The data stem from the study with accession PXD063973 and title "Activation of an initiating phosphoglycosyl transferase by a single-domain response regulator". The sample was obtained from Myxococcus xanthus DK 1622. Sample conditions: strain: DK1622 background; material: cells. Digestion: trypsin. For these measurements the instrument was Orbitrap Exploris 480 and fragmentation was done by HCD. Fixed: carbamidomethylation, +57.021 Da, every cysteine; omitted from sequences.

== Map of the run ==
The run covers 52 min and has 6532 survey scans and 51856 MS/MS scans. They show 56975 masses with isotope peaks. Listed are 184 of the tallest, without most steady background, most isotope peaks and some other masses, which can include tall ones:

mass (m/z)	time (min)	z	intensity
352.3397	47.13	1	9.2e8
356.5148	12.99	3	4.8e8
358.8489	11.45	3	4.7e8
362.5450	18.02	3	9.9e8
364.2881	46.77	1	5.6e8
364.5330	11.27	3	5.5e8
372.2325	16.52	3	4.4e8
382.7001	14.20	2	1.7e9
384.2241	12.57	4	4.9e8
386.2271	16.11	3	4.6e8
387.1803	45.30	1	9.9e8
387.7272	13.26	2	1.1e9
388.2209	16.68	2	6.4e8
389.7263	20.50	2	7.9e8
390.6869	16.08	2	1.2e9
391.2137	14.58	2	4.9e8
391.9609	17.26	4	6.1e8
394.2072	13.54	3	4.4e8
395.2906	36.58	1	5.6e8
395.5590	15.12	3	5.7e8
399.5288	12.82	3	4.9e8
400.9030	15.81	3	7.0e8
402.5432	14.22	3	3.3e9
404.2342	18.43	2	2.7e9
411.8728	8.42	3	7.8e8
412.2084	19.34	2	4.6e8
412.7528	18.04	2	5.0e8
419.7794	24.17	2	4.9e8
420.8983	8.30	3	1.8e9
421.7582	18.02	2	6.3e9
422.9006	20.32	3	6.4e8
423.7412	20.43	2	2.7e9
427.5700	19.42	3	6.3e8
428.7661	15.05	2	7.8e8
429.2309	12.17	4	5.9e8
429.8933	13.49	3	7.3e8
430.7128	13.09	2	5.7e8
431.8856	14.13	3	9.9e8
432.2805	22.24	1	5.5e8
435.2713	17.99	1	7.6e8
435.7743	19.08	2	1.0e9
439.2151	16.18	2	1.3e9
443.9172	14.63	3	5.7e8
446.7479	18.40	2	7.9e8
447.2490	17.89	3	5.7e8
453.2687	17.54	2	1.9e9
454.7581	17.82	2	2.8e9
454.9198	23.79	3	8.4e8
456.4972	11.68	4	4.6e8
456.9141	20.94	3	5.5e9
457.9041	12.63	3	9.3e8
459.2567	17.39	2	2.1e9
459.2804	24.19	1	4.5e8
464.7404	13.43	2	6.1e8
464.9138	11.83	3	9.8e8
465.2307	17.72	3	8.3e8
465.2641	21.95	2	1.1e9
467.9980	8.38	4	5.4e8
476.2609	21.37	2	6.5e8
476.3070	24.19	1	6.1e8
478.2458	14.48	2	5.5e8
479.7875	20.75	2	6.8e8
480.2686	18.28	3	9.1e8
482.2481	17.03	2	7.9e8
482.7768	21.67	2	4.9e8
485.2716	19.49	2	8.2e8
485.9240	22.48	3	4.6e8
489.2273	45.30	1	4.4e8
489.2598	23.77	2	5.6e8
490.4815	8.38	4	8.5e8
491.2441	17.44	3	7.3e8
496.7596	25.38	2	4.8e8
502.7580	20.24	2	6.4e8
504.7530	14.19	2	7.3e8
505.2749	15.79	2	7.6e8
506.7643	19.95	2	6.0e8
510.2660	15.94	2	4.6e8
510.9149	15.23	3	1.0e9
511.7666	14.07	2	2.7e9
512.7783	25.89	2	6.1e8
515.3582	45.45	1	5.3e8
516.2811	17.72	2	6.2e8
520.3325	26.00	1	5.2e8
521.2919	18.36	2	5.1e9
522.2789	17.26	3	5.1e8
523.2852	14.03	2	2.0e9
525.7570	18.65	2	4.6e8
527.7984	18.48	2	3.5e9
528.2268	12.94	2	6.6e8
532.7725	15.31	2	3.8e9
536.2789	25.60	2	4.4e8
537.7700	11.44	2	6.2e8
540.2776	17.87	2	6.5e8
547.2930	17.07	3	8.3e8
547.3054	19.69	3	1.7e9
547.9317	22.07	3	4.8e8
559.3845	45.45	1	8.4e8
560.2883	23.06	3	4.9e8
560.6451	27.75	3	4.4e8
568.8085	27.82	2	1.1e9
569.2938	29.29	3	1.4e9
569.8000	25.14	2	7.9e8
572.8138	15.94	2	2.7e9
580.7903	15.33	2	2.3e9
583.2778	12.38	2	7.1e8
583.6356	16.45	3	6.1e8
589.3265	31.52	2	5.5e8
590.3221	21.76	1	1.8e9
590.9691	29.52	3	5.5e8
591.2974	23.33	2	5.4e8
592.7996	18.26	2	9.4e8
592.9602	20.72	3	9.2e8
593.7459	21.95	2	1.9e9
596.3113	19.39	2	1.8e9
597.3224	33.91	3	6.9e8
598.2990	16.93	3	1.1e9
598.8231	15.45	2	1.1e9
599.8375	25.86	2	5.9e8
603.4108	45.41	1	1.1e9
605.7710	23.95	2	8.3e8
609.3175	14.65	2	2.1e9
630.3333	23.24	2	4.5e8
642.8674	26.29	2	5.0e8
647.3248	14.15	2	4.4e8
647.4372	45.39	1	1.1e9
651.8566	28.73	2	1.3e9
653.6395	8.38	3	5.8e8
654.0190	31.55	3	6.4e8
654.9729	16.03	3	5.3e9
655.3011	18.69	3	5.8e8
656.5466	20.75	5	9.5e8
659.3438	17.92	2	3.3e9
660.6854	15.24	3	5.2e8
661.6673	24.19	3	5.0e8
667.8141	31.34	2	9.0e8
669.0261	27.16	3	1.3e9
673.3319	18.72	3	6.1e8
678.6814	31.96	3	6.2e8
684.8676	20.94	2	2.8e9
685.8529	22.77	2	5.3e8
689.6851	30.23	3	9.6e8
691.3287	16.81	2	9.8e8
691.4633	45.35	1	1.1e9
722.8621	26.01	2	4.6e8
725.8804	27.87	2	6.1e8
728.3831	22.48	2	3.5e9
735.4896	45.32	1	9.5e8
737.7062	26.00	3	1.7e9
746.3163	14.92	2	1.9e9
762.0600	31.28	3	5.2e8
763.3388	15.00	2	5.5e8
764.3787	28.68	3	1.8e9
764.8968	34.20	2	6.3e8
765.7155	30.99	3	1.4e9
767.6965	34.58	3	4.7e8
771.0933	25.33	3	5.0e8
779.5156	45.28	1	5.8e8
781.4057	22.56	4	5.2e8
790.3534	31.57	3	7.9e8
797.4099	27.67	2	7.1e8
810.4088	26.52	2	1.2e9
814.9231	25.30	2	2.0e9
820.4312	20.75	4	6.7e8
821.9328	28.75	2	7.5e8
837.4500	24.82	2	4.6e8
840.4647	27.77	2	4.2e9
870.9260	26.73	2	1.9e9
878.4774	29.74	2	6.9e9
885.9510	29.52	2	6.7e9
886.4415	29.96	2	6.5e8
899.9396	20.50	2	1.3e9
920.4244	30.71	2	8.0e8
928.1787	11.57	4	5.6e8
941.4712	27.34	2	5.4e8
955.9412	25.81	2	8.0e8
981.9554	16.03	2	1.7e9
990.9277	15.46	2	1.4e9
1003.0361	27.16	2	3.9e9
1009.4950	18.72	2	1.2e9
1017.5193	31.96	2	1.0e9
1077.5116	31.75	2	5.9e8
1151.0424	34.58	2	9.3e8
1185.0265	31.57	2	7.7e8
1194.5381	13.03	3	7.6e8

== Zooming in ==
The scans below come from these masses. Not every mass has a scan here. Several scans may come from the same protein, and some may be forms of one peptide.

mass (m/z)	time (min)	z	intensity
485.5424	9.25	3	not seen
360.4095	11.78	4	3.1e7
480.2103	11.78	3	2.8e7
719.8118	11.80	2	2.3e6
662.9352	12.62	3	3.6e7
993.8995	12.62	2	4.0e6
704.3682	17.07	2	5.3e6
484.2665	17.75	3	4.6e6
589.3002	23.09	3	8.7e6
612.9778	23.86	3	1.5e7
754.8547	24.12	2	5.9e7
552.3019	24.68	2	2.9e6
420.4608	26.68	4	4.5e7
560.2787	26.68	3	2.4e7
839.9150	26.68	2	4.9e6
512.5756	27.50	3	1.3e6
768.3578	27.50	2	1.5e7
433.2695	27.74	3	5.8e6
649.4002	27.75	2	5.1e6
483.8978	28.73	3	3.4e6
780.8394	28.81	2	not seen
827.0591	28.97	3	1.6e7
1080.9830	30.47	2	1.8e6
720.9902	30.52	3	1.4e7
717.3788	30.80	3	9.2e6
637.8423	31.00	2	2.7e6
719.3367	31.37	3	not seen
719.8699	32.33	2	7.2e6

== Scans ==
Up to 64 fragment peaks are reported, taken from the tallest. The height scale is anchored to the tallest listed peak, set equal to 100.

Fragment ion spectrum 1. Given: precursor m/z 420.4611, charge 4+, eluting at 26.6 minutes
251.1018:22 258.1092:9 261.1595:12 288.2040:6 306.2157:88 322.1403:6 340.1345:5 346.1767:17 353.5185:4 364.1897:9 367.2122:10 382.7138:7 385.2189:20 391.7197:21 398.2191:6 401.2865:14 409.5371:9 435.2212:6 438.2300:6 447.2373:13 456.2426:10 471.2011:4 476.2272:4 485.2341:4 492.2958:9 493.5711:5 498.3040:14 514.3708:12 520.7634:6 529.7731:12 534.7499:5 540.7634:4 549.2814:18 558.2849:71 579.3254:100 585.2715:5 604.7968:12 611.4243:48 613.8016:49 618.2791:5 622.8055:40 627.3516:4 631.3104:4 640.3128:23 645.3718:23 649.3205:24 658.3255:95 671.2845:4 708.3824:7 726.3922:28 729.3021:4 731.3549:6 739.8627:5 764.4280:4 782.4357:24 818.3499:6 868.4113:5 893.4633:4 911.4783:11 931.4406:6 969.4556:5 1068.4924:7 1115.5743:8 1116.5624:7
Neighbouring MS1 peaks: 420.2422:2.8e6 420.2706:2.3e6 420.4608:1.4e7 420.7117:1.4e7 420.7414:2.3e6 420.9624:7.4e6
Top candidate: LSYAEGFEHFLHTK, probability 0.99
Protein: oxoglutarate dehydrogenase (succinyl-transferring) (sucA, Q1CZK3)
Peak labels:
int(SY): 251.1018
int(AEG): 258.1092
int(FL): 261.1595
int(SYA): 322.1403
b_3-18: 346.1767
y_8^3+: 353.5185
b_3: 364.1897
y_3-18: 367.2122
y_6-18^2+: 382.7138
y_3: 385.2189
y_6^2+: 391.7197
int(HFL): 398.2191
b_4: 435.2212
y_7-18^2+: 447.2373
y_7^2+: 456.2426
int(GFEH): 471.2011
y_12^3+: 493.5711
y_4: 498.3040
y_8-18^2+: 520.7634
y_8^2+: 529.7731
y_9-18^2+: 549.2814
y_9^2+: 558.2849
y_10-18^2+: 613.8016
y_10^2+: 622.8055
y_5-18: 627.3516
y_5: 645.3718
y_11-18^2+: 649.3205
y_11^2+: 658.3255
y_12-17^2+: 731.3549
y_12^2+: 739.8627
y_6-18: 764.4280
y_6: 782.4357
y_7-18: 893.4633
y_7: 911.4783
y_9: 1115.5743

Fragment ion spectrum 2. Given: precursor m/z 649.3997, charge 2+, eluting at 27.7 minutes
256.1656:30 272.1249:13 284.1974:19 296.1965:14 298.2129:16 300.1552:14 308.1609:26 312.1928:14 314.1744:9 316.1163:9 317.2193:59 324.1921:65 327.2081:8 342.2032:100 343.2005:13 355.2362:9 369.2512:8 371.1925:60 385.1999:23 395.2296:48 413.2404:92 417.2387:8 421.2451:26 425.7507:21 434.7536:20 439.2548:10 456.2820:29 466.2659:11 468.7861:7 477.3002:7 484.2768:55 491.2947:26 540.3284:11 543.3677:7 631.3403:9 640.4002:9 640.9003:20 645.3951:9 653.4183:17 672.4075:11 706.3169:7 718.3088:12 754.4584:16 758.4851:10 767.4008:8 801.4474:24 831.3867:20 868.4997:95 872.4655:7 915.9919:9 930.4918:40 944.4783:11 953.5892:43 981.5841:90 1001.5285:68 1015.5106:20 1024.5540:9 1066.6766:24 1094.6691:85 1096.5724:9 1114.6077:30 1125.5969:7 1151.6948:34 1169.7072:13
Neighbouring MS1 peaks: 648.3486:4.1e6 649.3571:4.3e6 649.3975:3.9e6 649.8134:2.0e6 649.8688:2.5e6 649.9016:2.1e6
Top candidate: GRLNVLTNILGK, probability 0.99
Protein: oxoglutarate dehydrogenase (succinyl-transferring) (sucA, Q1CZK3)
Peak labels:
int(ILG): 284.1974
y_3: 317.2193
b_8-18^2+: 425.7507
b_8^2+: 434.7536
y_9-18^2+: 477.3002
b_9^2+: 491.2947
b_5: 540.3284
p-18^2+: 640.4002
y_6: 645.3951
b_6: 653.4183
b_7: 754.4584
y_7: 758.4851
b_8: 868.4997
y_9-18: 953.5892
b_9: 981.5841
y_10-18: 1066.6766
b_10: 1094.6691
b_11: 1151.6948

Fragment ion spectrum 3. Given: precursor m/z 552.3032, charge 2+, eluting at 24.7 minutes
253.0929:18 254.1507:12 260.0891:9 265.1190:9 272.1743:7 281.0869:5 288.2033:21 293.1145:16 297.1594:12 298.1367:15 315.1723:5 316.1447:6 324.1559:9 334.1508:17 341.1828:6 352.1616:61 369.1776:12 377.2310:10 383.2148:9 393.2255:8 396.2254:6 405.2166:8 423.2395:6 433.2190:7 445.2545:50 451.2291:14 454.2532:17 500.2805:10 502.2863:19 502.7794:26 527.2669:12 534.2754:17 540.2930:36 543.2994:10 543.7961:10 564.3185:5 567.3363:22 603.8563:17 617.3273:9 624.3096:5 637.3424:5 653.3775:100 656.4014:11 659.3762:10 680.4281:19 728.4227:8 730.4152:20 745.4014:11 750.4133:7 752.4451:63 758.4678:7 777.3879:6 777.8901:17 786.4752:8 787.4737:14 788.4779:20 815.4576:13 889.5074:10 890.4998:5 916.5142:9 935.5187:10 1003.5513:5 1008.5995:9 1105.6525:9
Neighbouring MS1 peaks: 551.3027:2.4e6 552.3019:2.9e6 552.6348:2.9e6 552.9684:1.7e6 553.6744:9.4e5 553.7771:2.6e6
Top candidate: VDHVIFAFR, probability 0.99
Protein: oxoglutarate dehydrogenase (succinyl-transferring) (sucA, Q1CZK3)
Peak labels:
int(DH): 253.0929
b_3-18: 334.1508
b_3: 352.1616
y_3: 393.2255
b_4-18: 433.2190
y_7^2+: 445.2545
b_4: 451.2291
y_4: 540.2930
p-18^2+: 543.2994
p-17^2+: 543.7961
b_5: 564.3185
y_5: 653.3775
y_6: 752.4451
y_7: 889.5074

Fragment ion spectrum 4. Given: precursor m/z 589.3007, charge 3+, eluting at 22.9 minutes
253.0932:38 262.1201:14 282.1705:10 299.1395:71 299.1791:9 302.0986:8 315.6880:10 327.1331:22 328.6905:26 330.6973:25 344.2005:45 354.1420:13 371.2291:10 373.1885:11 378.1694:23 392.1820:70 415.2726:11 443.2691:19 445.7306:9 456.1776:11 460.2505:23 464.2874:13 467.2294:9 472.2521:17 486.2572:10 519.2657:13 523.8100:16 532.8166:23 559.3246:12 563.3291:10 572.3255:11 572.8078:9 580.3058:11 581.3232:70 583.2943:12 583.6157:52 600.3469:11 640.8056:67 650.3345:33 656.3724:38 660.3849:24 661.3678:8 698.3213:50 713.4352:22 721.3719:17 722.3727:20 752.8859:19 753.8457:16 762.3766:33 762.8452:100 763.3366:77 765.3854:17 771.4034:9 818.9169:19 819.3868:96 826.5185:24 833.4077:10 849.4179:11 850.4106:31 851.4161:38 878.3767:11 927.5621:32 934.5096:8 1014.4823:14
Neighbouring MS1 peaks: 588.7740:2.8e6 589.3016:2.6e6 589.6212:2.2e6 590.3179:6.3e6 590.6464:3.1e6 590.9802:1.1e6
Top candidate: FNPSHLEAVDPVVEGR, probability 0.65
Protein: oxoglutarate dehydrogenase (succinyl-transferring) (sucA, Q1CZK3), if the peptide is right
Peak labels:
b_2: 262.1201
y_6^2+: 328.6905
y_4: 460.2505
y_5: 559.3246
p-18^3+: 583.2943
p-17^3+: 583.6157
y_6: 656.3724
y_14^2+: 752.8859
y_7: 771.4034

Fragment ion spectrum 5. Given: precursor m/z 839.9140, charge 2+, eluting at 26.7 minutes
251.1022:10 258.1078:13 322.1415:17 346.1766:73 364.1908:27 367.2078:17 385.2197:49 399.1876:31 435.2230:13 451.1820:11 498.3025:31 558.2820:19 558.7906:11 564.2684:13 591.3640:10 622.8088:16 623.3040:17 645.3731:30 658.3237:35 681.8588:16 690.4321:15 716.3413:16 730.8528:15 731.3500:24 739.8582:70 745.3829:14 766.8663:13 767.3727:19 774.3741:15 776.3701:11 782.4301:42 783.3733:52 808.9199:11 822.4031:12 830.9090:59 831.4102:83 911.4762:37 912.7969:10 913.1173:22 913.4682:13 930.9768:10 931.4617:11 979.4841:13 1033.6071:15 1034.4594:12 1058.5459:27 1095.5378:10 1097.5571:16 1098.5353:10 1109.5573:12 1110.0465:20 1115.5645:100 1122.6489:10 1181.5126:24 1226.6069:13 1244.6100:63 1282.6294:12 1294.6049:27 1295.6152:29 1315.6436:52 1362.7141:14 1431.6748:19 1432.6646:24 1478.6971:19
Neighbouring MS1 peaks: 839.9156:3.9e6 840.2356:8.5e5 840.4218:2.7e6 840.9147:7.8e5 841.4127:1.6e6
The same neutral mass as scan 1, in a different charge state and at about the same time. Recurring here: that scan's y_5, y_6, y_7, y_9, y_9^2+, y_10^2+, y_11^2+ and y_12^2+.
Top candidate: LSYAEGFEHFLHTK, probability 0.99
Protein: oxoglutarate dehydrogenase (succinyl-transferring) (sucA, Q1CZK3)
Peak labels:
int(SY): 251.1022
int(AEG): 258.1078
int(SYA): 322.1415
b_3-18: 346.1766
b_3: 364.1908
y_3-18: 367.2078
y_3: 385.2197
b_4: 435.2230
int(SYAE): 451.1820
y_4: 498.3025
y_9^2+: 558.2820
b_5: 564.2684
y_10^2+: 622.8088
y_5: 645.3731
y_11^2+: 658.3237
b_12^2+: 716.3413
y_12-18^2+: 730.8528
y_12-17^2+: 731.3500
y_12^2+: 739.8582
b_13^2+: 766.8663
b_13^2+ isotope: 767.3727
y_13-18^2+: 774.3741
y_6: 782.4301
y_13^2+: 783.3733
p-18^2+: 830.9090
p-17^2+: 831.4102
y_7: 911.4762
b_9: 1034.4594
y_8: 1058.5459
y_9-18: 1097.5571
y_9-17: 1098.5353
y_9: 1115.5645
b_10: 1181.5126
y_10-18: 1226.6069
y_10: 1244.6100
b_11: 1294.6049
b_11 isotope: 1295.6152
y_11: 1315.6436
b_12: 1431.6748
y_12: 1478.6971

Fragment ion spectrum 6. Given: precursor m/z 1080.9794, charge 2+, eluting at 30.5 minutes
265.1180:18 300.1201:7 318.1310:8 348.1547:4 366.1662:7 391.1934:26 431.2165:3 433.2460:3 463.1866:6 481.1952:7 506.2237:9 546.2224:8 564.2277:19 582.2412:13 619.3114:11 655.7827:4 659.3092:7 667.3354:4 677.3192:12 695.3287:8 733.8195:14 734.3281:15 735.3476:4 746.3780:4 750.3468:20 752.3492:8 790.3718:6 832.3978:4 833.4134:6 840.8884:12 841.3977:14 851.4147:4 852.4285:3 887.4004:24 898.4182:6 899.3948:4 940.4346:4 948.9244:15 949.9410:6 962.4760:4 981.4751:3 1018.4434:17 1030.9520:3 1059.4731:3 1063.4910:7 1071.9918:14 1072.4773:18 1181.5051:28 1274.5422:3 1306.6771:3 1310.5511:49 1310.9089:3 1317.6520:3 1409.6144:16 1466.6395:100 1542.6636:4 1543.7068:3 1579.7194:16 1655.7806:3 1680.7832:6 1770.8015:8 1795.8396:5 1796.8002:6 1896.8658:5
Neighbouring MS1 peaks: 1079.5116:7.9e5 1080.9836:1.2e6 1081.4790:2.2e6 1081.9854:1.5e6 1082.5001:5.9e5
Top candidate: TYTDTIGVEYMHMLDSER, probability 0.99
Protein: oxoglutarate dehydrogenase (succinyl-transferring) (sucA, Q1CZK3)
Peak labels:
b_2: 265.1180
int(TDT-18): 300.1201
int(TDT): 318.1310
b_3-18: 348.1547
b_3: 366.1662
y_3: 391.1934
int(TDTI): 431.2165
b_4-18: 463.1866
b_4: 481.1952
y_4: 506.2237
b_5-18: 564.2277
b_5: 582.2412
y_5: 619.3114
y_10^2+: 655.7827
b_6-18: 677.3192
b_6: 695.3287
y_12^2+: 733.8195
b_7-18: 734.3281
y_6: 750.3468
b_7: 752.3492
y_13^2+: 790.3718
b_8-18: 833.4134
y_14^2+: 840.8884
y_14^2+ isotope: 841.3977
b_8: 851.4147
y_7: 887.4004
y_15^2+: 898.4182
y_16^2+: 948.9244
y_8: 1018.4434
p-18^2+: 1071.9918
p-17^2+: 1072.4773
y_9: 1181.5051
b_11: 1274.5422
y_10: 1310.5511
y_11: 1409.6144
y_12: 1466.6395
b_13: 1542.6636
y_13: 1579.7194
y_14: 1680.7832
b_15: 1770.8015
y_16: 1896.8658

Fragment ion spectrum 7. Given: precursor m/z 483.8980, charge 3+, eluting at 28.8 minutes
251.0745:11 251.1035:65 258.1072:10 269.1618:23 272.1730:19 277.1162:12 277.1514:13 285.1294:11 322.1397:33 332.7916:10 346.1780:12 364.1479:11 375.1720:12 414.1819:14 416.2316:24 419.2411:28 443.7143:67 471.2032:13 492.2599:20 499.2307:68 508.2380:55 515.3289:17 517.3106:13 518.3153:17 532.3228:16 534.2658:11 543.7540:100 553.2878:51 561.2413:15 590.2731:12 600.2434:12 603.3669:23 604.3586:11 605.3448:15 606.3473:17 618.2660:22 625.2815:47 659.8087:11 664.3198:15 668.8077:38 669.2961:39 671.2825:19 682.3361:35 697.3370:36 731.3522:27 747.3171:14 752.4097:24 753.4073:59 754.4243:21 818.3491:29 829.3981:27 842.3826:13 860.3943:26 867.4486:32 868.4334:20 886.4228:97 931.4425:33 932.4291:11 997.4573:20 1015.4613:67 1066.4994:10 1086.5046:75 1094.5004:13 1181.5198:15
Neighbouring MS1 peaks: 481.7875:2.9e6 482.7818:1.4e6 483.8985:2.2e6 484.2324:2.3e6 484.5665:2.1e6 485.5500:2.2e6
Against scan 5, this peptide measures about 229.14 Da lighter. Recurring here: that scan's b_10. Shifted by that mass: that scan's y_4 to 269.1618 (y_2 here), y_5 to 416.2316 (y_3 here), y_6 to 553.2878 (y_4 here), y_7 to 682.3361 (y_5 here), y_8 to 829.3981 (y_6 here).
Top candidate: LSYAEGFEHFLH, probability 0.99
Protein: oxoglutarate dehydrogenase (succinyl-transferring) (sucA, Q1CZK3)
Peak labels:
int(SY): 251.1035
int(AEG): 258.1072
y_2: 269.1618
y_4^2+: 277.1514
int(SYA): 322.1397
b_3-18: 346.1780
y_3: 416.2316
y_7^2+: 443.7143
int(GFEH): 471.2032
y_8-18^2+: 499.2307
y_8^2+: 508.2380
y_9^2+: 543.7540
y_4: 553.2878
y_10^2+: 625.2815
y_11-18^2+: 659.8087
y_5-18: 664.3198
y_11^2+: 668.8077
y_5: 682.3361
y_6: 829.3981
y_7: 886.4228
y_8-18: 997.4573
y_8: 1015.4613
y_9: 1086.5046
b_10: 1181.5198

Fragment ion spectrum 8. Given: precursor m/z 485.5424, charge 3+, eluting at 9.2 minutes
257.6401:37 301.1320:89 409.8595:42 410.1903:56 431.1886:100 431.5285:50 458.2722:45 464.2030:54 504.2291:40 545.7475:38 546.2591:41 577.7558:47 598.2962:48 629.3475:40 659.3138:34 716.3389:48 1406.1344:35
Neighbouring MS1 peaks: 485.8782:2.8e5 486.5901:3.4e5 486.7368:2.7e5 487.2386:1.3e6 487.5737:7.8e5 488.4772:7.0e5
Top candidate: YHM[Oxidation]GFSSDHTTR, probability 0.90
Protein: oxoglutarate dehydrogenase (succinyl-transferring) (sucA, Q1CZK3)
Peak labels:
y_4^2+: 257.6401
b_2: 301.1320
y_11^3+: 431.1886
y_9^2+: 504.2291
y_10^2+: 577.7558
y_6: 716.3389

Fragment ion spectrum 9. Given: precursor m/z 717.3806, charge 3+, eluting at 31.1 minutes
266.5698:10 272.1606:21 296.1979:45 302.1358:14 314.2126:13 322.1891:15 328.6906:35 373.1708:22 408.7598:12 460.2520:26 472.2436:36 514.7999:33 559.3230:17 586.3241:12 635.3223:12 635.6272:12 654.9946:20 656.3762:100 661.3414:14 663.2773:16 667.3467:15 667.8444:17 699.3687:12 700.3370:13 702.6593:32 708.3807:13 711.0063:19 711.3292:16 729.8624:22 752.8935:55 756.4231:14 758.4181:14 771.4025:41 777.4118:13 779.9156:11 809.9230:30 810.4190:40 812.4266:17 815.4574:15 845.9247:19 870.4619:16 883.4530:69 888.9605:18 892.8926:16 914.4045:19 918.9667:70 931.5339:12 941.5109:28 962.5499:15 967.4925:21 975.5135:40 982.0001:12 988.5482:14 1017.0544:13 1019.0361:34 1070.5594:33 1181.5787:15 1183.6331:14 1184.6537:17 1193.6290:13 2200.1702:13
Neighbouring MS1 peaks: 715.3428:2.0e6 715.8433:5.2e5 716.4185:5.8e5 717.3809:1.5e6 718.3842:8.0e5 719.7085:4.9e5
Top candidate: LSLAFNPSHLEAVDPVVEGR, probability 0.99
Protein: oxoglutarate dehydrogenase (succinyl-transferring) (sucA, Q1CZK3)
Peak labels:
int(SLA): 272.1606
b_3-18: 296.1979
b_3: 314.2126
y_6^2+: 328.6906
y_4: 460.2520
y_5: 559.3230
int(PSHLEA): 635.3223
y_6: 656.3762
y_14^2+: 752.8935
y_7: 771.4025
y_15^2+: 809.9230
y_15^2+ isotope: 810.4190
b_8-18: 812.4266
y_8: 870.4619
y_16^2+: 883.4530
y_17^2+: 918.9667
y_9: 941.5109
b_9: 967.4925
y_18^2+: 975.5135
y_19^2+: 1019.0361
y_10: 1070.5594
y_11: 1183.6331

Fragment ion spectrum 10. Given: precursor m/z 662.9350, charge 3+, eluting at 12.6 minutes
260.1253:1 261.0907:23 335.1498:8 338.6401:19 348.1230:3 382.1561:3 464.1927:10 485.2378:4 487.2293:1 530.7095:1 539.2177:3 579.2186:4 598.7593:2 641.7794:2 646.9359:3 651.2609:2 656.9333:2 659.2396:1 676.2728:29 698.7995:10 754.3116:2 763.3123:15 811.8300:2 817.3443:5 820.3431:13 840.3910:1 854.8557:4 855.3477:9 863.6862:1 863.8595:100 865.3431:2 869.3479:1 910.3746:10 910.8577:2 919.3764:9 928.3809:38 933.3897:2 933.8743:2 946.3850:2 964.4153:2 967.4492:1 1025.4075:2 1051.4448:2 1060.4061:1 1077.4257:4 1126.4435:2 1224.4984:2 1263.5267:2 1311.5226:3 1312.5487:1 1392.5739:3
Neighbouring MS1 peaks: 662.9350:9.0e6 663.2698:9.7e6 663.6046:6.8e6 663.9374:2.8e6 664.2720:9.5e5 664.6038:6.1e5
Top candidate: MESNENRTDFSPDECR, probability 0.99
Protein: oxoglutarate dehydrogenase (succinyl-transferring) (sucA, Q1CZK3)
Peak labels:
b_2: 261.0907
y_2: 335.1498
y_5^2+: 338.6401
b_3: 348.1230
y_6^2+: 382.1561
y_3: 464.1927
int(NRTD): 487.2293
b_9-17^2+: 530.7095
b_9^2+: 539.2177
y_4: 579.2186
y_10^2+: 641.7794
p-18^3+: 656.9333
y_5-17: 659.2396
y_5: 676.2728
y_11^2+: 698.7995
y_12-18^2+: 754.3116
y_6: 763.3123
y_13-17^2+: 811.8300
y_13^2+: 820.3431
y_14-18^2+: 854.8557
y_14-17^2+: 855.3477
y_14^2+: 863.8595
y_7: 910.3746
y_15-18^2+: 919.3764
y_15^2+: 928.3809
y_8: 1025.4075
b_9-17: 1060.4061
b_9: 1077.4257
y_9: 1126.4435
b_10: 1224.4984
b_11: 1311.5226

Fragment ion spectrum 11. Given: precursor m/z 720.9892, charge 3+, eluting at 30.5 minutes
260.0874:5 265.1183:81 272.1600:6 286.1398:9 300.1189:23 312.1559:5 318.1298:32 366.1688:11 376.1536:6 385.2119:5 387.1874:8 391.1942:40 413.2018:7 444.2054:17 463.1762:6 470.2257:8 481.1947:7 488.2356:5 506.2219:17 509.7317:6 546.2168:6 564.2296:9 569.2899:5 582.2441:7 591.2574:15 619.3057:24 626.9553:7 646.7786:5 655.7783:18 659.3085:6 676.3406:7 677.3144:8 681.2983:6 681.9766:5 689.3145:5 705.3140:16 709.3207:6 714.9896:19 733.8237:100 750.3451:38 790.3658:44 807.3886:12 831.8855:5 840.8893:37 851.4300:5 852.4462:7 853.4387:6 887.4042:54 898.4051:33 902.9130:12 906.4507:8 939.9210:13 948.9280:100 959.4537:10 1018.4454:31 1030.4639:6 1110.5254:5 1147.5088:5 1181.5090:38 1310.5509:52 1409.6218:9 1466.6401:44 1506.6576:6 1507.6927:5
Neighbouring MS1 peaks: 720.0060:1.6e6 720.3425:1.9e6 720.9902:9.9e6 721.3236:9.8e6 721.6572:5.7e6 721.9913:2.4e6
The same neutral mass as scan 6, at another charge and at about the same time. Shared peaks include scan 6's y_10^2+, y_11, y_12, y_12^2+, y_13^2+, y_14^2+, y_15^2+ and y_16^2+.
Top candidate: TYTDTIGVEYMHMLDSER, probability 0.99
Protein: oxoglutarate dehydrogenase (succinyl-transferring) (sucA, Q1CZK3)
Peak labels:
b_2: 265.1183
int(TIG): 272.1600
int(GVE): 286.1398
int(TDT-18): 300.1189
int(TDT): 318.1298
b_3: 366.1688
int(DTIG): 387.1874
y_3: 391.1942
y_7^2+: 444.2054
b_4: 481.1947
y_4: 506.2219
y_8^2+: 509.7317
b_5-18: 564.2296
b_5: 582.2441
y_9^2+: 591.2574
y_5: 619.3057
y_10-18^2+: 646.7786
y_10^2+: 655.7783
b_6-18: 677.3144
y_11^2+: 705.3140
p-18^3+: 714.9896
y_12^2+: 733.8237
y_6: 750.3451
y_13^2+: 790.3658
y_14-18^2+: 831.8855
y_14^2+: 840.8893
y_7: 887.4042
y_15^2+: 898.4051
y_16-18^2+: 939.9210
y_16^2+: 948.9280
y_8: 1018.4454
y_17^2+: 1030.4639
y_9: 1181.5090
y_10: 1310.5509
y_11: 1409.6218
y_12: 1466.6401
Further peaks fit a co-eluting peptide: GSDAGM[Oxidation]VMAELMGR, 2+, precursor 720.82. Ions: b_3 260.0874, y_6 676.3406, y_7 807.3886, y_8 906.4507

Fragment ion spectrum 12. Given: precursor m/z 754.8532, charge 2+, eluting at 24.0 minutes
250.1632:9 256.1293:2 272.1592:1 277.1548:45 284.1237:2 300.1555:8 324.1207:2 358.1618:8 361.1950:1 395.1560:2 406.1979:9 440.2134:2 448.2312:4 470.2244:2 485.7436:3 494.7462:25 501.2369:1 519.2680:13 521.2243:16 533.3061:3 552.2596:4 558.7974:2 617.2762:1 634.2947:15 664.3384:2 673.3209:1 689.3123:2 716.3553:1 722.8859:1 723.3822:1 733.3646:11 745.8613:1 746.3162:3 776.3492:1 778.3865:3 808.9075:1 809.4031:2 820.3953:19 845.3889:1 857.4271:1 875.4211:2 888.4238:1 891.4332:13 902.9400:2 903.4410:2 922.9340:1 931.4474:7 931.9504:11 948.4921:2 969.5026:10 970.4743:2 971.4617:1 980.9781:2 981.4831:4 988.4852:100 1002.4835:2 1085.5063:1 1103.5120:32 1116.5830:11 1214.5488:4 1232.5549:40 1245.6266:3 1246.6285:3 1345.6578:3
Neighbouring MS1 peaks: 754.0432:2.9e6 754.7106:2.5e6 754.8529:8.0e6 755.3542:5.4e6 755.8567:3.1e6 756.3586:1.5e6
Top candidate: YLEDPASVDASWR, probability 0.99
Protein: oxoglutarate dehydrogenase (succinyl-transferring) (sucA, Q1CZK3)
Peak labels:
int(PAS): 256.1293
b_2: 277.1548
int(DPA): 284.1237
int(LED): 358.1618
y_2: 361.1950
b_3: 406.1979
y_3: 448.2312
int(PASVD): 470.2244
y_9-18^2+: 485.7436
y_9^2+: 494.7462
y_4: 519.2680
b_4: 521.2243
y_10^2+: 552.2596
y_5: 634.2947
y_12^2+: 673.3209
b_6: 689.3123
y_6: 733.3646
b_7: 776.3492
y_7: 820.3953
b_8: 875.4211
y_8: 891.4332
y_9-18: 970.4743
y_9-17: 971.4617
y_9: 988.4852
y_10-18: 1085.5063
y_10: 1103.5120
y_11-18: 1214.5488
y_11: 1232.5549
Further peaks fit a co-eluting peptide: GEIVGGMGDAKEPAGLNMGSTLR, 3+, precursor 754.04. Ions: b_3 300.1555, y_5 533.3061, y_7 778.3865, y_9 948.4921, y_11 1116.5830, y_12 1245.6266

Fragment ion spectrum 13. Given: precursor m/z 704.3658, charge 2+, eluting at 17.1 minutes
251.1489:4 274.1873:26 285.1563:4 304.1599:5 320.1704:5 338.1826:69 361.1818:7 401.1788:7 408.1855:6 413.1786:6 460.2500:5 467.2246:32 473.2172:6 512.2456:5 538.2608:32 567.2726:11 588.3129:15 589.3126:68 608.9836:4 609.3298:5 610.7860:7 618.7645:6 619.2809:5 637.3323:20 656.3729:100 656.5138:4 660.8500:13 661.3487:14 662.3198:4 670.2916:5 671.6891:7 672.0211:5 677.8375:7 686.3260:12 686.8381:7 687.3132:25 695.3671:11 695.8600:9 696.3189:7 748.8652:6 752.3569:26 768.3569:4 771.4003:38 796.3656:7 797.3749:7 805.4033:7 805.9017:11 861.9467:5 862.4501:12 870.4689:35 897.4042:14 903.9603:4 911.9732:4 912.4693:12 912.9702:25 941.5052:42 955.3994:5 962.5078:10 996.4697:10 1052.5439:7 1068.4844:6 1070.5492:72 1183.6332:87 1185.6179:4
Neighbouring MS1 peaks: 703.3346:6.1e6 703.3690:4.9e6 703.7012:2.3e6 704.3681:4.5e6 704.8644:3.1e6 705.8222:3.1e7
Compared with scan 9, the neutral mass is about 742.40 Da lighter. Recurring here: scan 9's y_4, y_6, y_7, y_8, y_9, y_10 and y_11.
Top candidate: SHLEAVDPVVEGR, probability 0.99
Protein: oxoglutarate dehydrogenase (succinyl-transferring) (sucA, Q1CZK3)
Peak labels:
int(HL): 251.1489
b_3-18: 320.1704
b_3: 338.1826
y_3: 361.1818
y_4: 460.2500
b_4: 467.2246
b_5: 538.2608
b_6: 637.3323
y_6: 656.3729
y_12^2+: 660.8500
y_12^2+ isotope: 661.3487
p-18^2+: 695.3671
b_7: 752.3569
y_7: 771.4003
y_8: 870.4689
y_9: 941.5052
y_10-18: 1052.5439
y_10: 1070.5492
y_11: 1183.6332

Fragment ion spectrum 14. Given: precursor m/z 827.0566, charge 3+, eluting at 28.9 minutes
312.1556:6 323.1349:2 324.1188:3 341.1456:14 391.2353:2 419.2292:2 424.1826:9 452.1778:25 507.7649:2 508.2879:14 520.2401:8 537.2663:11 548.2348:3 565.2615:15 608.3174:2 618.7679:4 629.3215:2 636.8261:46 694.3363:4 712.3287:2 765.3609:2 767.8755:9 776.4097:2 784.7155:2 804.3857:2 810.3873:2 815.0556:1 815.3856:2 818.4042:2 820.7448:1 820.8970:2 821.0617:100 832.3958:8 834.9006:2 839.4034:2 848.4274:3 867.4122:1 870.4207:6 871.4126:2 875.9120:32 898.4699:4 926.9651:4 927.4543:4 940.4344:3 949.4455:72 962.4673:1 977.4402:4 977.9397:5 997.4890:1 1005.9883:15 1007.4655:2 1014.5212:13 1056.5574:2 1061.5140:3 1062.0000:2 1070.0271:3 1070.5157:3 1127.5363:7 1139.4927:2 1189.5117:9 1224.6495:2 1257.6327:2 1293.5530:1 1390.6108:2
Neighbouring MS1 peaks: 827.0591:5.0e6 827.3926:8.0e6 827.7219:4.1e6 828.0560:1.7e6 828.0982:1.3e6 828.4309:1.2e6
Top candidate: QPDQIFSEFDGPRNPQDYLGR, probability 0.99
Protein: oxoglutarate dehydrogenase (succinyl-transferring) (sucA, Q1CZK3)
Peak labels:
b_3-18: 323.1349
b_3-17: 324.1188
b_3: 341.1456
b_4-17: 452.1778
y_4: 508.2879
int(QDYL): 520.2401
b_5-17: 565.2615
y_10^2+: 608.3174
y_11^2+: 636.8261
y_12^2+: 694.3363
b_6-17: 712.3287
y_13^2+: 767.8755
p-18^3+: 821.0617
y_14^2+: 832.3958
y_7: 848.4274
y_15^2+: 875.9120
y_16-18^2+: 940.4344
y_16^2+: 949.4455
y_8: 962.4673
b_17-18^2+: 977.4402
b_17-17^2+: 977.9397
y_17^2+: 1005.9883
y_18-17^2+: 1061.5140
y_18^2+: 1070.0271
y_19^2+: 1127.5363
b_10-18: 1189.5117

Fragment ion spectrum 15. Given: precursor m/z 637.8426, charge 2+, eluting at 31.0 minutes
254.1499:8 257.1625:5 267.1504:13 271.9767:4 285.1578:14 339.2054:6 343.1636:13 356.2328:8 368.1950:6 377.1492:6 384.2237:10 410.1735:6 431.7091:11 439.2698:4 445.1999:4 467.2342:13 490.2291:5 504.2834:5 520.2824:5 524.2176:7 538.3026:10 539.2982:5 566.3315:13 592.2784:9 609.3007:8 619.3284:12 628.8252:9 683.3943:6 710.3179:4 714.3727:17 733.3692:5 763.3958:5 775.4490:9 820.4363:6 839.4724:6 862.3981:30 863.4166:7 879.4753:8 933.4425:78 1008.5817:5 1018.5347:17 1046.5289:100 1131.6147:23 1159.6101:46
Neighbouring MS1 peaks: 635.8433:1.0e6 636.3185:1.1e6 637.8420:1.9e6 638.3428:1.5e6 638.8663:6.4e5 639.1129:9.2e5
Top candidate: RFSLDGGEALIP, probability 0.99
Protein: oxoglutarate dehydrogenase (succinyl-transferring) (sucA, Q1CZK3)
Peak labels:
int(LDGG): 343.1636
b_8^2+: 431.7091
b_4: 504.2834
b_5: 619.3284
p-18^2+: 628.8252
b_7: 733.3692
b_8: 862.3981
b_9: 933.4425
a_10: 1018.5347
b_10: 1046.5289
a_11: 1131.6147
b_11: 1159.6101

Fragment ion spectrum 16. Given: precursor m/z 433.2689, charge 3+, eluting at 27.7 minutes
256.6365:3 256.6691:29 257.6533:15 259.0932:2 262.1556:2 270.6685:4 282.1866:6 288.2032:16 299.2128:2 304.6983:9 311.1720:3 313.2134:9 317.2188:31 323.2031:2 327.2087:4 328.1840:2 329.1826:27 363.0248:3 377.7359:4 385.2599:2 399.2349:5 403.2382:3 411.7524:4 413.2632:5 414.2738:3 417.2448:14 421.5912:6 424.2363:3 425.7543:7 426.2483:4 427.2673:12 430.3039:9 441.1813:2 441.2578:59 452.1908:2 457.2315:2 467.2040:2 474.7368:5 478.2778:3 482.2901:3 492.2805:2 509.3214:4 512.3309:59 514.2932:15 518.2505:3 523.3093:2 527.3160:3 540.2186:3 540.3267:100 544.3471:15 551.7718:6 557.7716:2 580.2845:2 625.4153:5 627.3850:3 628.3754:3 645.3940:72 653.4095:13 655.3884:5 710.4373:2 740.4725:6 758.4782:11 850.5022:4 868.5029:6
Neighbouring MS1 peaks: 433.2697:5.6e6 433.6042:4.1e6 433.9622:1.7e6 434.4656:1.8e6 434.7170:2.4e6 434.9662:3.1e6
Same neutral mass as scan 2, in a different charge state and at about the same time. Shared peaks include scan 2's b_5, b_6, b_8, y_3, y_6 and y_7.
Top candidate: GRLNVLTNILGK, probability 0.99
Protein: oxoglutarate dehydrogenase (succinyl-transferring) (sucA, Q1CZK3)
Peak labels:
b_5-17^2+: 262.1556
b_5^2+: 270.6685
int(LTN-18): 311.1720
y_3: 317.2188
y_6^2+: 323.2031
int(LTN): 329.1826
b_7^2+: 377.7359
a_4: 413.2632
b_4-17: 424.2363
b_8-18^2+: 425.7543
p-18^3+: 427.2673
y_4: 430.3039
b_4: 441.2578
b_9-18^2+: 482.2901
a_5: 512.3309
y_5-17: 527.3160
b_5: 540.3267
y_5: 544.3471
a_6: 625.4153
y_6-18: 627.3850
y_6: 645.3940
b_6: 653.4095
y_7-18: 740.4725
y_7: 758.4782
b_8: 868.5029

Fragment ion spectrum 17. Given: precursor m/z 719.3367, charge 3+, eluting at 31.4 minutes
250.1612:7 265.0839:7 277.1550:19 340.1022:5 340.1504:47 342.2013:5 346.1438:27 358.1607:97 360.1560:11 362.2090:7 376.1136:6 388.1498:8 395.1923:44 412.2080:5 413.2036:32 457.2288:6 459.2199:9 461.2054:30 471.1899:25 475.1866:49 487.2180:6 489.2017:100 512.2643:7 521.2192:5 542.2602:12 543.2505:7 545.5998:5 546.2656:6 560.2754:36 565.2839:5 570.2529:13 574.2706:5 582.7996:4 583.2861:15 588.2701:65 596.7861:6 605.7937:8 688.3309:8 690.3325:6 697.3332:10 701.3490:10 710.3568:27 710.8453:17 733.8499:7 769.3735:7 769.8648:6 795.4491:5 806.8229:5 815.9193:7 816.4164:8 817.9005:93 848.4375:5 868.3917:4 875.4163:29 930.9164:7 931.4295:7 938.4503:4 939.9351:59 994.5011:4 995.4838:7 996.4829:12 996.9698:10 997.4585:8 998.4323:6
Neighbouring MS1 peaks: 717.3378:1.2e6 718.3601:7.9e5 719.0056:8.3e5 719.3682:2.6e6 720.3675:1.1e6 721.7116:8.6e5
Top candidate: YLEDPASVDASWREVFDR at M+1, probability 0.90
Protein: oxoglutarate dehydrogenase (succinyl-transferring) (sucA, Q1CZK3)
Peak labels:
b_2: 277.1550
int(LED-18): 340.1504
int(LED): 358.1607
b_4: 521.2192
y_9^2+: 583.2861
y_11^2+: 690.3325
y_12^2+: 733.8499
y_13^2+: 769.3735
y_14^2+: 817.9005
b_8: 875.4163
y_16-18^2+: 930.9164
y_16-17^2+: 931.4295
y_16^2+: 939.9351
y_17^2+: 996.4829

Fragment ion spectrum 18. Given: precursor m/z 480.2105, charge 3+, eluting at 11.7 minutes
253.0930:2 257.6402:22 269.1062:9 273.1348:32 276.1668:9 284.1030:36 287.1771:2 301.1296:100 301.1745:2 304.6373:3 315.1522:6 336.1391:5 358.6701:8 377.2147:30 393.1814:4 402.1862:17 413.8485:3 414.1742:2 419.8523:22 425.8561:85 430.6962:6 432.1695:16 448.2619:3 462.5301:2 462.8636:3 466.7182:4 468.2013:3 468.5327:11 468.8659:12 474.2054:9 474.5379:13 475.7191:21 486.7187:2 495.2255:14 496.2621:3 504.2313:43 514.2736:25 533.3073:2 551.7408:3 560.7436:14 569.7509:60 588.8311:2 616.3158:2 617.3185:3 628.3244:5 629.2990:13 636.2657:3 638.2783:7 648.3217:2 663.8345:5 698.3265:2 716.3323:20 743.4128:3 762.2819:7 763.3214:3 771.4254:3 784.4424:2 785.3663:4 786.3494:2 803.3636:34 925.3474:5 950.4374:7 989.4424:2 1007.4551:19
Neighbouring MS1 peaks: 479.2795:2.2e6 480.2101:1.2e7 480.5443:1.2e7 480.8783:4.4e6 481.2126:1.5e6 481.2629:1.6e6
Relative to scan 8, the neutral mass is about 16.00 Da lighter. Recurring here: scan 8's b_2, y_4^2+, y_6 and y_9^2+. Shifted by that mass, divided by the ion's charge: scan 8's y_10^2+ to 569.7509, y_11^3+ to 425.8561.
Top candidate: YHMGFSSDHTTR, probability 0.99
Protein: oxoglutarate dehydrogenase (succinyl-transferring) (sucA, Q1CZK3)
Peak labels:
int(DH): 253.0930
y_4^2+: 257.6402
int(HM): 269.1062
a_2: 273.1348
y_2: 276.1668
b_2: 301.1296
y_5^2+: 315.1522
int(MGF): 336.1391
y_6^2+: 358.6701
y_3: 377.2147
y_7-18^2+: 393.1814
y_7^2+: 402.1862
y_11^3+: 425.8561
b_3: 432.1695
y_8-18^2+: 466.7182
p-18^3+: 474.2054
p-17^3+: 474.5379
y_8^2+: 475.7191
y_9-18^2+: 495.2255
y_4-18: 496.2621
y_9^2+: 504.2313
y_4: 514.2736
y_10-18^2+: 560.7436
y_10^2+: 569.7509
y_5: 629.2990
b_5: 636.2657
y_11^2+: 638.2783
y_6-18: 698.3265
y_6: 716.3323
y_7: 803.3636
b_8: 925.3474
y_8: 950.4374
y_9-18: 989.4424
y_9: 1007.4551

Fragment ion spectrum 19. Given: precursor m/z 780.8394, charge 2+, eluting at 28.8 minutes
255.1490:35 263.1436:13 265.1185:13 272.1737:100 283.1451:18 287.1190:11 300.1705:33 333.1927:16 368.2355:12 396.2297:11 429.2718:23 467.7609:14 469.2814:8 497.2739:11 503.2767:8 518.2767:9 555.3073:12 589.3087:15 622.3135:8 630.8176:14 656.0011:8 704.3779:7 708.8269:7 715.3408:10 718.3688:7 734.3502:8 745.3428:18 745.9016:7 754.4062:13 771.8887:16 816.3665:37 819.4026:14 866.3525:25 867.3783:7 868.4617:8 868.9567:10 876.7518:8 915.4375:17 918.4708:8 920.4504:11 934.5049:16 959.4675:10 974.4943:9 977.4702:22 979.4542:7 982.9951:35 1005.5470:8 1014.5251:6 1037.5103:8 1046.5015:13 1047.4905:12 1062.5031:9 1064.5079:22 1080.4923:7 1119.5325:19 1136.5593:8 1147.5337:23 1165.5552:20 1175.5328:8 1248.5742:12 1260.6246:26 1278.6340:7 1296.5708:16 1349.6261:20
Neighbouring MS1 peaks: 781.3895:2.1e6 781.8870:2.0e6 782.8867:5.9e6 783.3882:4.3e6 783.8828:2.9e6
Relative to scan 6, this peptide measures about 600.28 Da lighter. Shared peaks include that scan's b_2. Shifted by that mass: scan 6's y_7 to 287.1190 (y_2 here), y_12 to 866.3525 (y_7 here), y_13 to 979.4542 (y_8 here), y_14 to 1080.4923 (y_9 here), y_16 to 1296.5708 (y_11 here).
Top candidate: TYTDTIGVEYMHM, probability 0.85
Protein: oxoglutarate dehydrogenase (succinyl-transferring) (sucA, Q1CZK3)
Peak labels:
b_2: 265.1185
y_2: 287.1190
b_7-18: 734.3502
y_7: 866.3525
y_8: 979.4542
y_9: 1080.4923
y_11: 1296.5708

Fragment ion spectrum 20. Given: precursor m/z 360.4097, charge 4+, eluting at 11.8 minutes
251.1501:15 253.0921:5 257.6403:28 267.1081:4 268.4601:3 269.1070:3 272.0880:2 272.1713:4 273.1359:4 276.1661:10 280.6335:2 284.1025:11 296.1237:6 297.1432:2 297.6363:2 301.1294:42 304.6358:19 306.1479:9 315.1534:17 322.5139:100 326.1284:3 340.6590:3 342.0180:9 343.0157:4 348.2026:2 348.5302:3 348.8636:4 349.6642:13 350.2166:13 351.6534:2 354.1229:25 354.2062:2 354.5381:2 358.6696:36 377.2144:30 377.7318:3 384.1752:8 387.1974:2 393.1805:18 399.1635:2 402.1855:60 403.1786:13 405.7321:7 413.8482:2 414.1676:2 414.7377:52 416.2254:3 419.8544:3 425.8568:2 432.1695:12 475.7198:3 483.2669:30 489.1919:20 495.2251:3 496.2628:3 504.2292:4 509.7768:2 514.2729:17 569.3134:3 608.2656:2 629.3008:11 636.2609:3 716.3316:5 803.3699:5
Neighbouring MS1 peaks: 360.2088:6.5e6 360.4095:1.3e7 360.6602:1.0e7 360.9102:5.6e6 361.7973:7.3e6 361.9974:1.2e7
Same neutral mass as scan 18, at another charge and at about the same time. Shared peaks include scan 18's y_5^2+, y_6, y_6^2+, y_7, y_7^2+, y_8^2+, y_9^2+ and y_11^3+.
Top candidate: YHMGFSSDHTTR, probability 0.99
Protein: oxoglutarate dehydrogenase (succinyl-transferring) (sucA, Q1CZK3)
Peak labels:
int(DH): 253.0921
y_4^2+: 257.6403
y_7^3+: 268.4601
int(HM): 269.1070
a_2: 273.1359
y_2: 276.1661
b_2: 301.1294
y_5-18^2+: 306.1479
y_5^2+: 315.1534
int(HMG): 326.1284
y_6-18^2+: 349.6642
y_6^2+: 358.6696
y_3: 377.2144
y_7-18^2+: 393.1805
y_7^2+: 402.1855
y_11^3+: 425.8568
b_3: 432.1695
y_8^2+: 475.7198
b_4: 489.1919
y_9-18^2+: 495.2251
y_4-18: 496.2628
y_9^2+: 504.2292
y_4: 514.2729
a_5: 608.2656
y_5: 629.3008
b_5: 636.2609
y_6: 716.3316
y_7: 803.3699

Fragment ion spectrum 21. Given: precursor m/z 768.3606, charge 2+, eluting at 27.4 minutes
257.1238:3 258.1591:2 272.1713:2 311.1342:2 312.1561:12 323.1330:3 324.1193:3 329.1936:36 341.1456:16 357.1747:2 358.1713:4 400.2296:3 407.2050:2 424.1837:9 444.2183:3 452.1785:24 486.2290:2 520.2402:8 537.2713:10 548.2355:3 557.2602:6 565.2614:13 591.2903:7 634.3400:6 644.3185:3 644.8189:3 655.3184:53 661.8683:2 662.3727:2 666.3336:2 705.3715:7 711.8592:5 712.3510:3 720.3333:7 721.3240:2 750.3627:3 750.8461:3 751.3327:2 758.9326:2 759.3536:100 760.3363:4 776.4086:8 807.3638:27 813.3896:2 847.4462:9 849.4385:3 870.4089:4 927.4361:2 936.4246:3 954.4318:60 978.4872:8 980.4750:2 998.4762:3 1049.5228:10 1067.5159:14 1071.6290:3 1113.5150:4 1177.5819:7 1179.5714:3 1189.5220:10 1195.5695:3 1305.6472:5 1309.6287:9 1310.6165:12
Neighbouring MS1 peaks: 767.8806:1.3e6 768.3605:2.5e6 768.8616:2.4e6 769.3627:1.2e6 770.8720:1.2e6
Top candidate: QPDQIFSEFDGPR, probability 0.99
Protein: oxoglutarate dehydrogenase (succinyl-transferring) (sucA, Q1CZK3)
Peak labels:
y_2: 272.1713
b_3-18: 323.1330
b_3-17: 324.1193
y_3: 329.1936
b_3: 341.1456
int(DQI): 357.1747
y_4: 444.2183
b_4-17: 452.1785
b_5-17: 565.2614
y_5: 591.2903
y_6: 720.3333
p-18^2+: 759.3536
y_7: 807.3638
y_8-18: 936.4246
y_8: 954.4318
y_9: 1067.5159
b_10-18: 1189.5220
y_10: 1195.5695
y_11: 1310.6165

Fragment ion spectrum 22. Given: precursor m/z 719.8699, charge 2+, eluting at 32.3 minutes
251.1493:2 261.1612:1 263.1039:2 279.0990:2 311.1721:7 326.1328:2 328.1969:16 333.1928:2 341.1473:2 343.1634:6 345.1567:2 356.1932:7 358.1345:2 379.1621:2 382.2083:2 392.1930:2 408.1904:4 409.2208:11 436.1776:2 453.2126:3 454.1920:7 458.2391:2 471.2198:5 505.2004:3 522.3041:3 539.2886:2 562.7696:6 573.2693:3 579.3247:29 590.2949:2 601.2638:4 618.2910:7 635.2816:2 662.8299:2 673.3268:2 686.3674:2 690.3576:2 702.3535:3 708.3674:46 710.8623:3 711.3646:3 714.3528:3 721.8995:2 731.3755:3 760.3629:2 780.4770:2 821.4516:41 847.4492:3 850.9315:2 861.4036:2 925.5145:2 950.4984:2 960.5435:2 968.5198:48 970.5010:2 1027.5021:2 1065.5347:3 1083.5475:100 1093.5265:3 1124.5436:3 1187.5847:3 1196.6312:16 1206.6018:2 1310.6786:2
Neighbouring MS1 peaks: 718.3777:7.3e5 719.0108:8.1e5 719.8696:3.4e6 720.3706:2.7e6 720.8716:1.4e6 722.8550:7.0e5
Top candidate: GANIDFIEGLYAR, probability 0.99
Protein: oxoglutarate dehydrogenase (succinyl-transferring) (sucA, Q1CZK3)
Peak labels:
int(FI): 261.1612
int(DF): 263.1039
a_4: 328.1969
int(NID): 343.1634
b_4: 356.1932
y_3-17: 392.1930
y_3: 409.2208
b_5-18: 453.2126
b_5-17: 454.1920
b_5: 471.2198
y_4: 522.3041
y_5: 579.3247
a_6: 590.2949
b_6-17: 601.2638
b_6: 618.2910
y_6-18: 690.3576
y_6: 708.3674
p-18^2+: 710.8623
p-18^2+ isotope: 711.3646
b_7-17: 714.3528
b_7: 731.3755
y_7: 821.4516
y_8: 968.5198
y_9-18: 1065.5347
y_9: 1083.5475
y_10: 1196.6312
y_11: 1310.6786

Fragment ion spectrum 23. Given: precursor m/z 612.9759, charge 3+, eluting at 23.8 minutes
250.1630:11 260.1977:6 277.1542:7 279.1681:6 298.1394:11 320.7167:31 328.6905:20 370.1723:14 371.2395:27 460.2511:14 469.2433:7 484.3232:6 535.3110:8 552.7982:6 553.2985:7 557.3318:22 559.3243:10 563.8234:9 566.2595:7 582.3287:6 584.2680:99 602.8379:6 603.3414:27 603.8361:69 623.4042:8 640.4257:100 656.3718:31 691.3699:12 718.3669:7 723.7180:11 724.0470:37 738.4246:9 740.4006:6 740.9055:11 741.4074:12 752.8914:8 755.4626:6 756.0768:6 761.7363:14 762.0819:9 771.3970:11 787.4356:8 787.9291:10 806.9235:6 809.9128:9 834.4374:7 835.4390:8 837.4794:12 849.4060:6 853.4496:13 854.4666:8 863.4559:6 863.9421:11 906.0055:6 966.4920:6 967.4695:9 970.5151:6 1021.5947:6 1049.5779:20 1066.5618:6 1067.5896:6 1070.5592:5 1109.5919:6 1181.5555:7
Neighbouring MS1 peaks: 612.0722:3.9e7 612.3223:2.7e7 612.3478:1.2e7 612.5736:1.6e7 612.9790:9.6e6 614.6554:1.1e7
Against scan 9, the neutral mass is about 313.21 Da lighter. Recurring here: scan 9's y_4, y_5, y_6, y_6^2+, y_7, y_10, y_14^2+ and y_15^2+.
Top candidate: AFNPSHLEAVDPVVEGR, probability 0.90
Protein: oxoglutarate dehydrogenase (succinyl-transferring) (sucA, Q1CZK3)
Peak labels:
y_6^2+: 328.6905
y_4: 460.2511
y_5: 559.3243
y_6: 656.3718
y_14^2+: 752.8914
y_7: 771.3970
y_15^2+: 809.9128
y_8-17: 853.4496
b_9: 967.4695
y_10: 1070.5592
b_11: 1181.5555

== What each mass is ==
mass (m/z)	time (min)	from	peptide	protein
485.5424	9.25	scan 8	YHM[Oxidation]GFSSDHTTR	sucA
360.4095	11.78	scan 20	YHMGFSSDHTTR	sucA
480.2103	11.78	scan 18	YHMGFSSDHTTR	sucA
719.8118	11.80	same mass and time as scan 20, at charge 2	YHMGFSSDHTTR	sucA
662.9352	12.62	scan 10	MESNENRTDFSPDECR	sucA
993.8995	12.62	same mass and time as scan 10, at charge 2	MESNENRTDFSPDECR	sucA
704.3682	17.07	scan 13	SHLEAVDPVVEGR	sucA
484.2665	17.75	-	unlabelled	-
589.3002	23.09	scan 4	FNPSHLEAVDPVVEGR (uncertain)	sucA, if the peptide is right
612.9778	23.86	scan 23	AFNPSHLEAVDPVVEGR	sucA
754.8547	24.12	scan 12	YLEDPASVDASWR	sucA
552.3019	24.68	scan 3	VDHVIFAFR	sucA
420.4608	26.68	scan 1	LSYAEGFEHFLHTK	sucA
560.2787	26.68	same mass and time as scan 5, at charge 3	LSYAEGFEHFLHTK	sucA
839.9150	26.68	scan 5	LSYAEGFEHFLHTK	sucA
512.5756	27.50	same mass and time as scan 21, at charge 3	QPDQIFSEFDGPR	sucA
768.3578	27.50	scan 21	QPDQIFSEFDGPR	sucA
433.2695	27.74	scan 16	GRLNVLTNILGK	sucA
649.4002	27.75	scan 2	GRLNVLTNILGK	sucA
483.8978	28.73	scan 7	LSYAEGFEHFLH	sucA
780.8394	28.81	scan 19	TYTDTIGVEYMHM	sucA
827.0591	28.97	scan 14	QPDQIFSEFDGPRNPQDYLGR	sucA
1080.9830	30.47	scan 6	TYTDTIGVEYMHMLDSER	sucA
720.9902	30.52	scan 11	TYTDTIGVEYMHMLDSER	sucA
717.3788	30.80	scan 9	LSLAFNPSHLEAVDPVVEGR	sucA
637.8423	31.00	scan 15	RFSLDGGEALIP	sucA
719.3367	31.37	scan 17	YLEDPASVDASWREVFDR at M+1	sucA
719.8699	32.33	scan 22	GANIDFIEGLYAR	sucA

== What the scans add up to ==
- Scans 1, 2, 3, 5, 6, 7, 8, 9, 10, 11, 12, 13, 14, 15, 16, 17, 18, 19, 20, 21, 22 and 23: 17 peptides of oxoglutarate dehydrogenase (succinyl-transferring) (sucA, Q1CZK3). These scans cover residues 11-41, 102-110, 175-192, 200-215, 221-234, 240-251, 276-308, 313-324 and 331-350 of its 963 residues. Scan 4 may belong here too.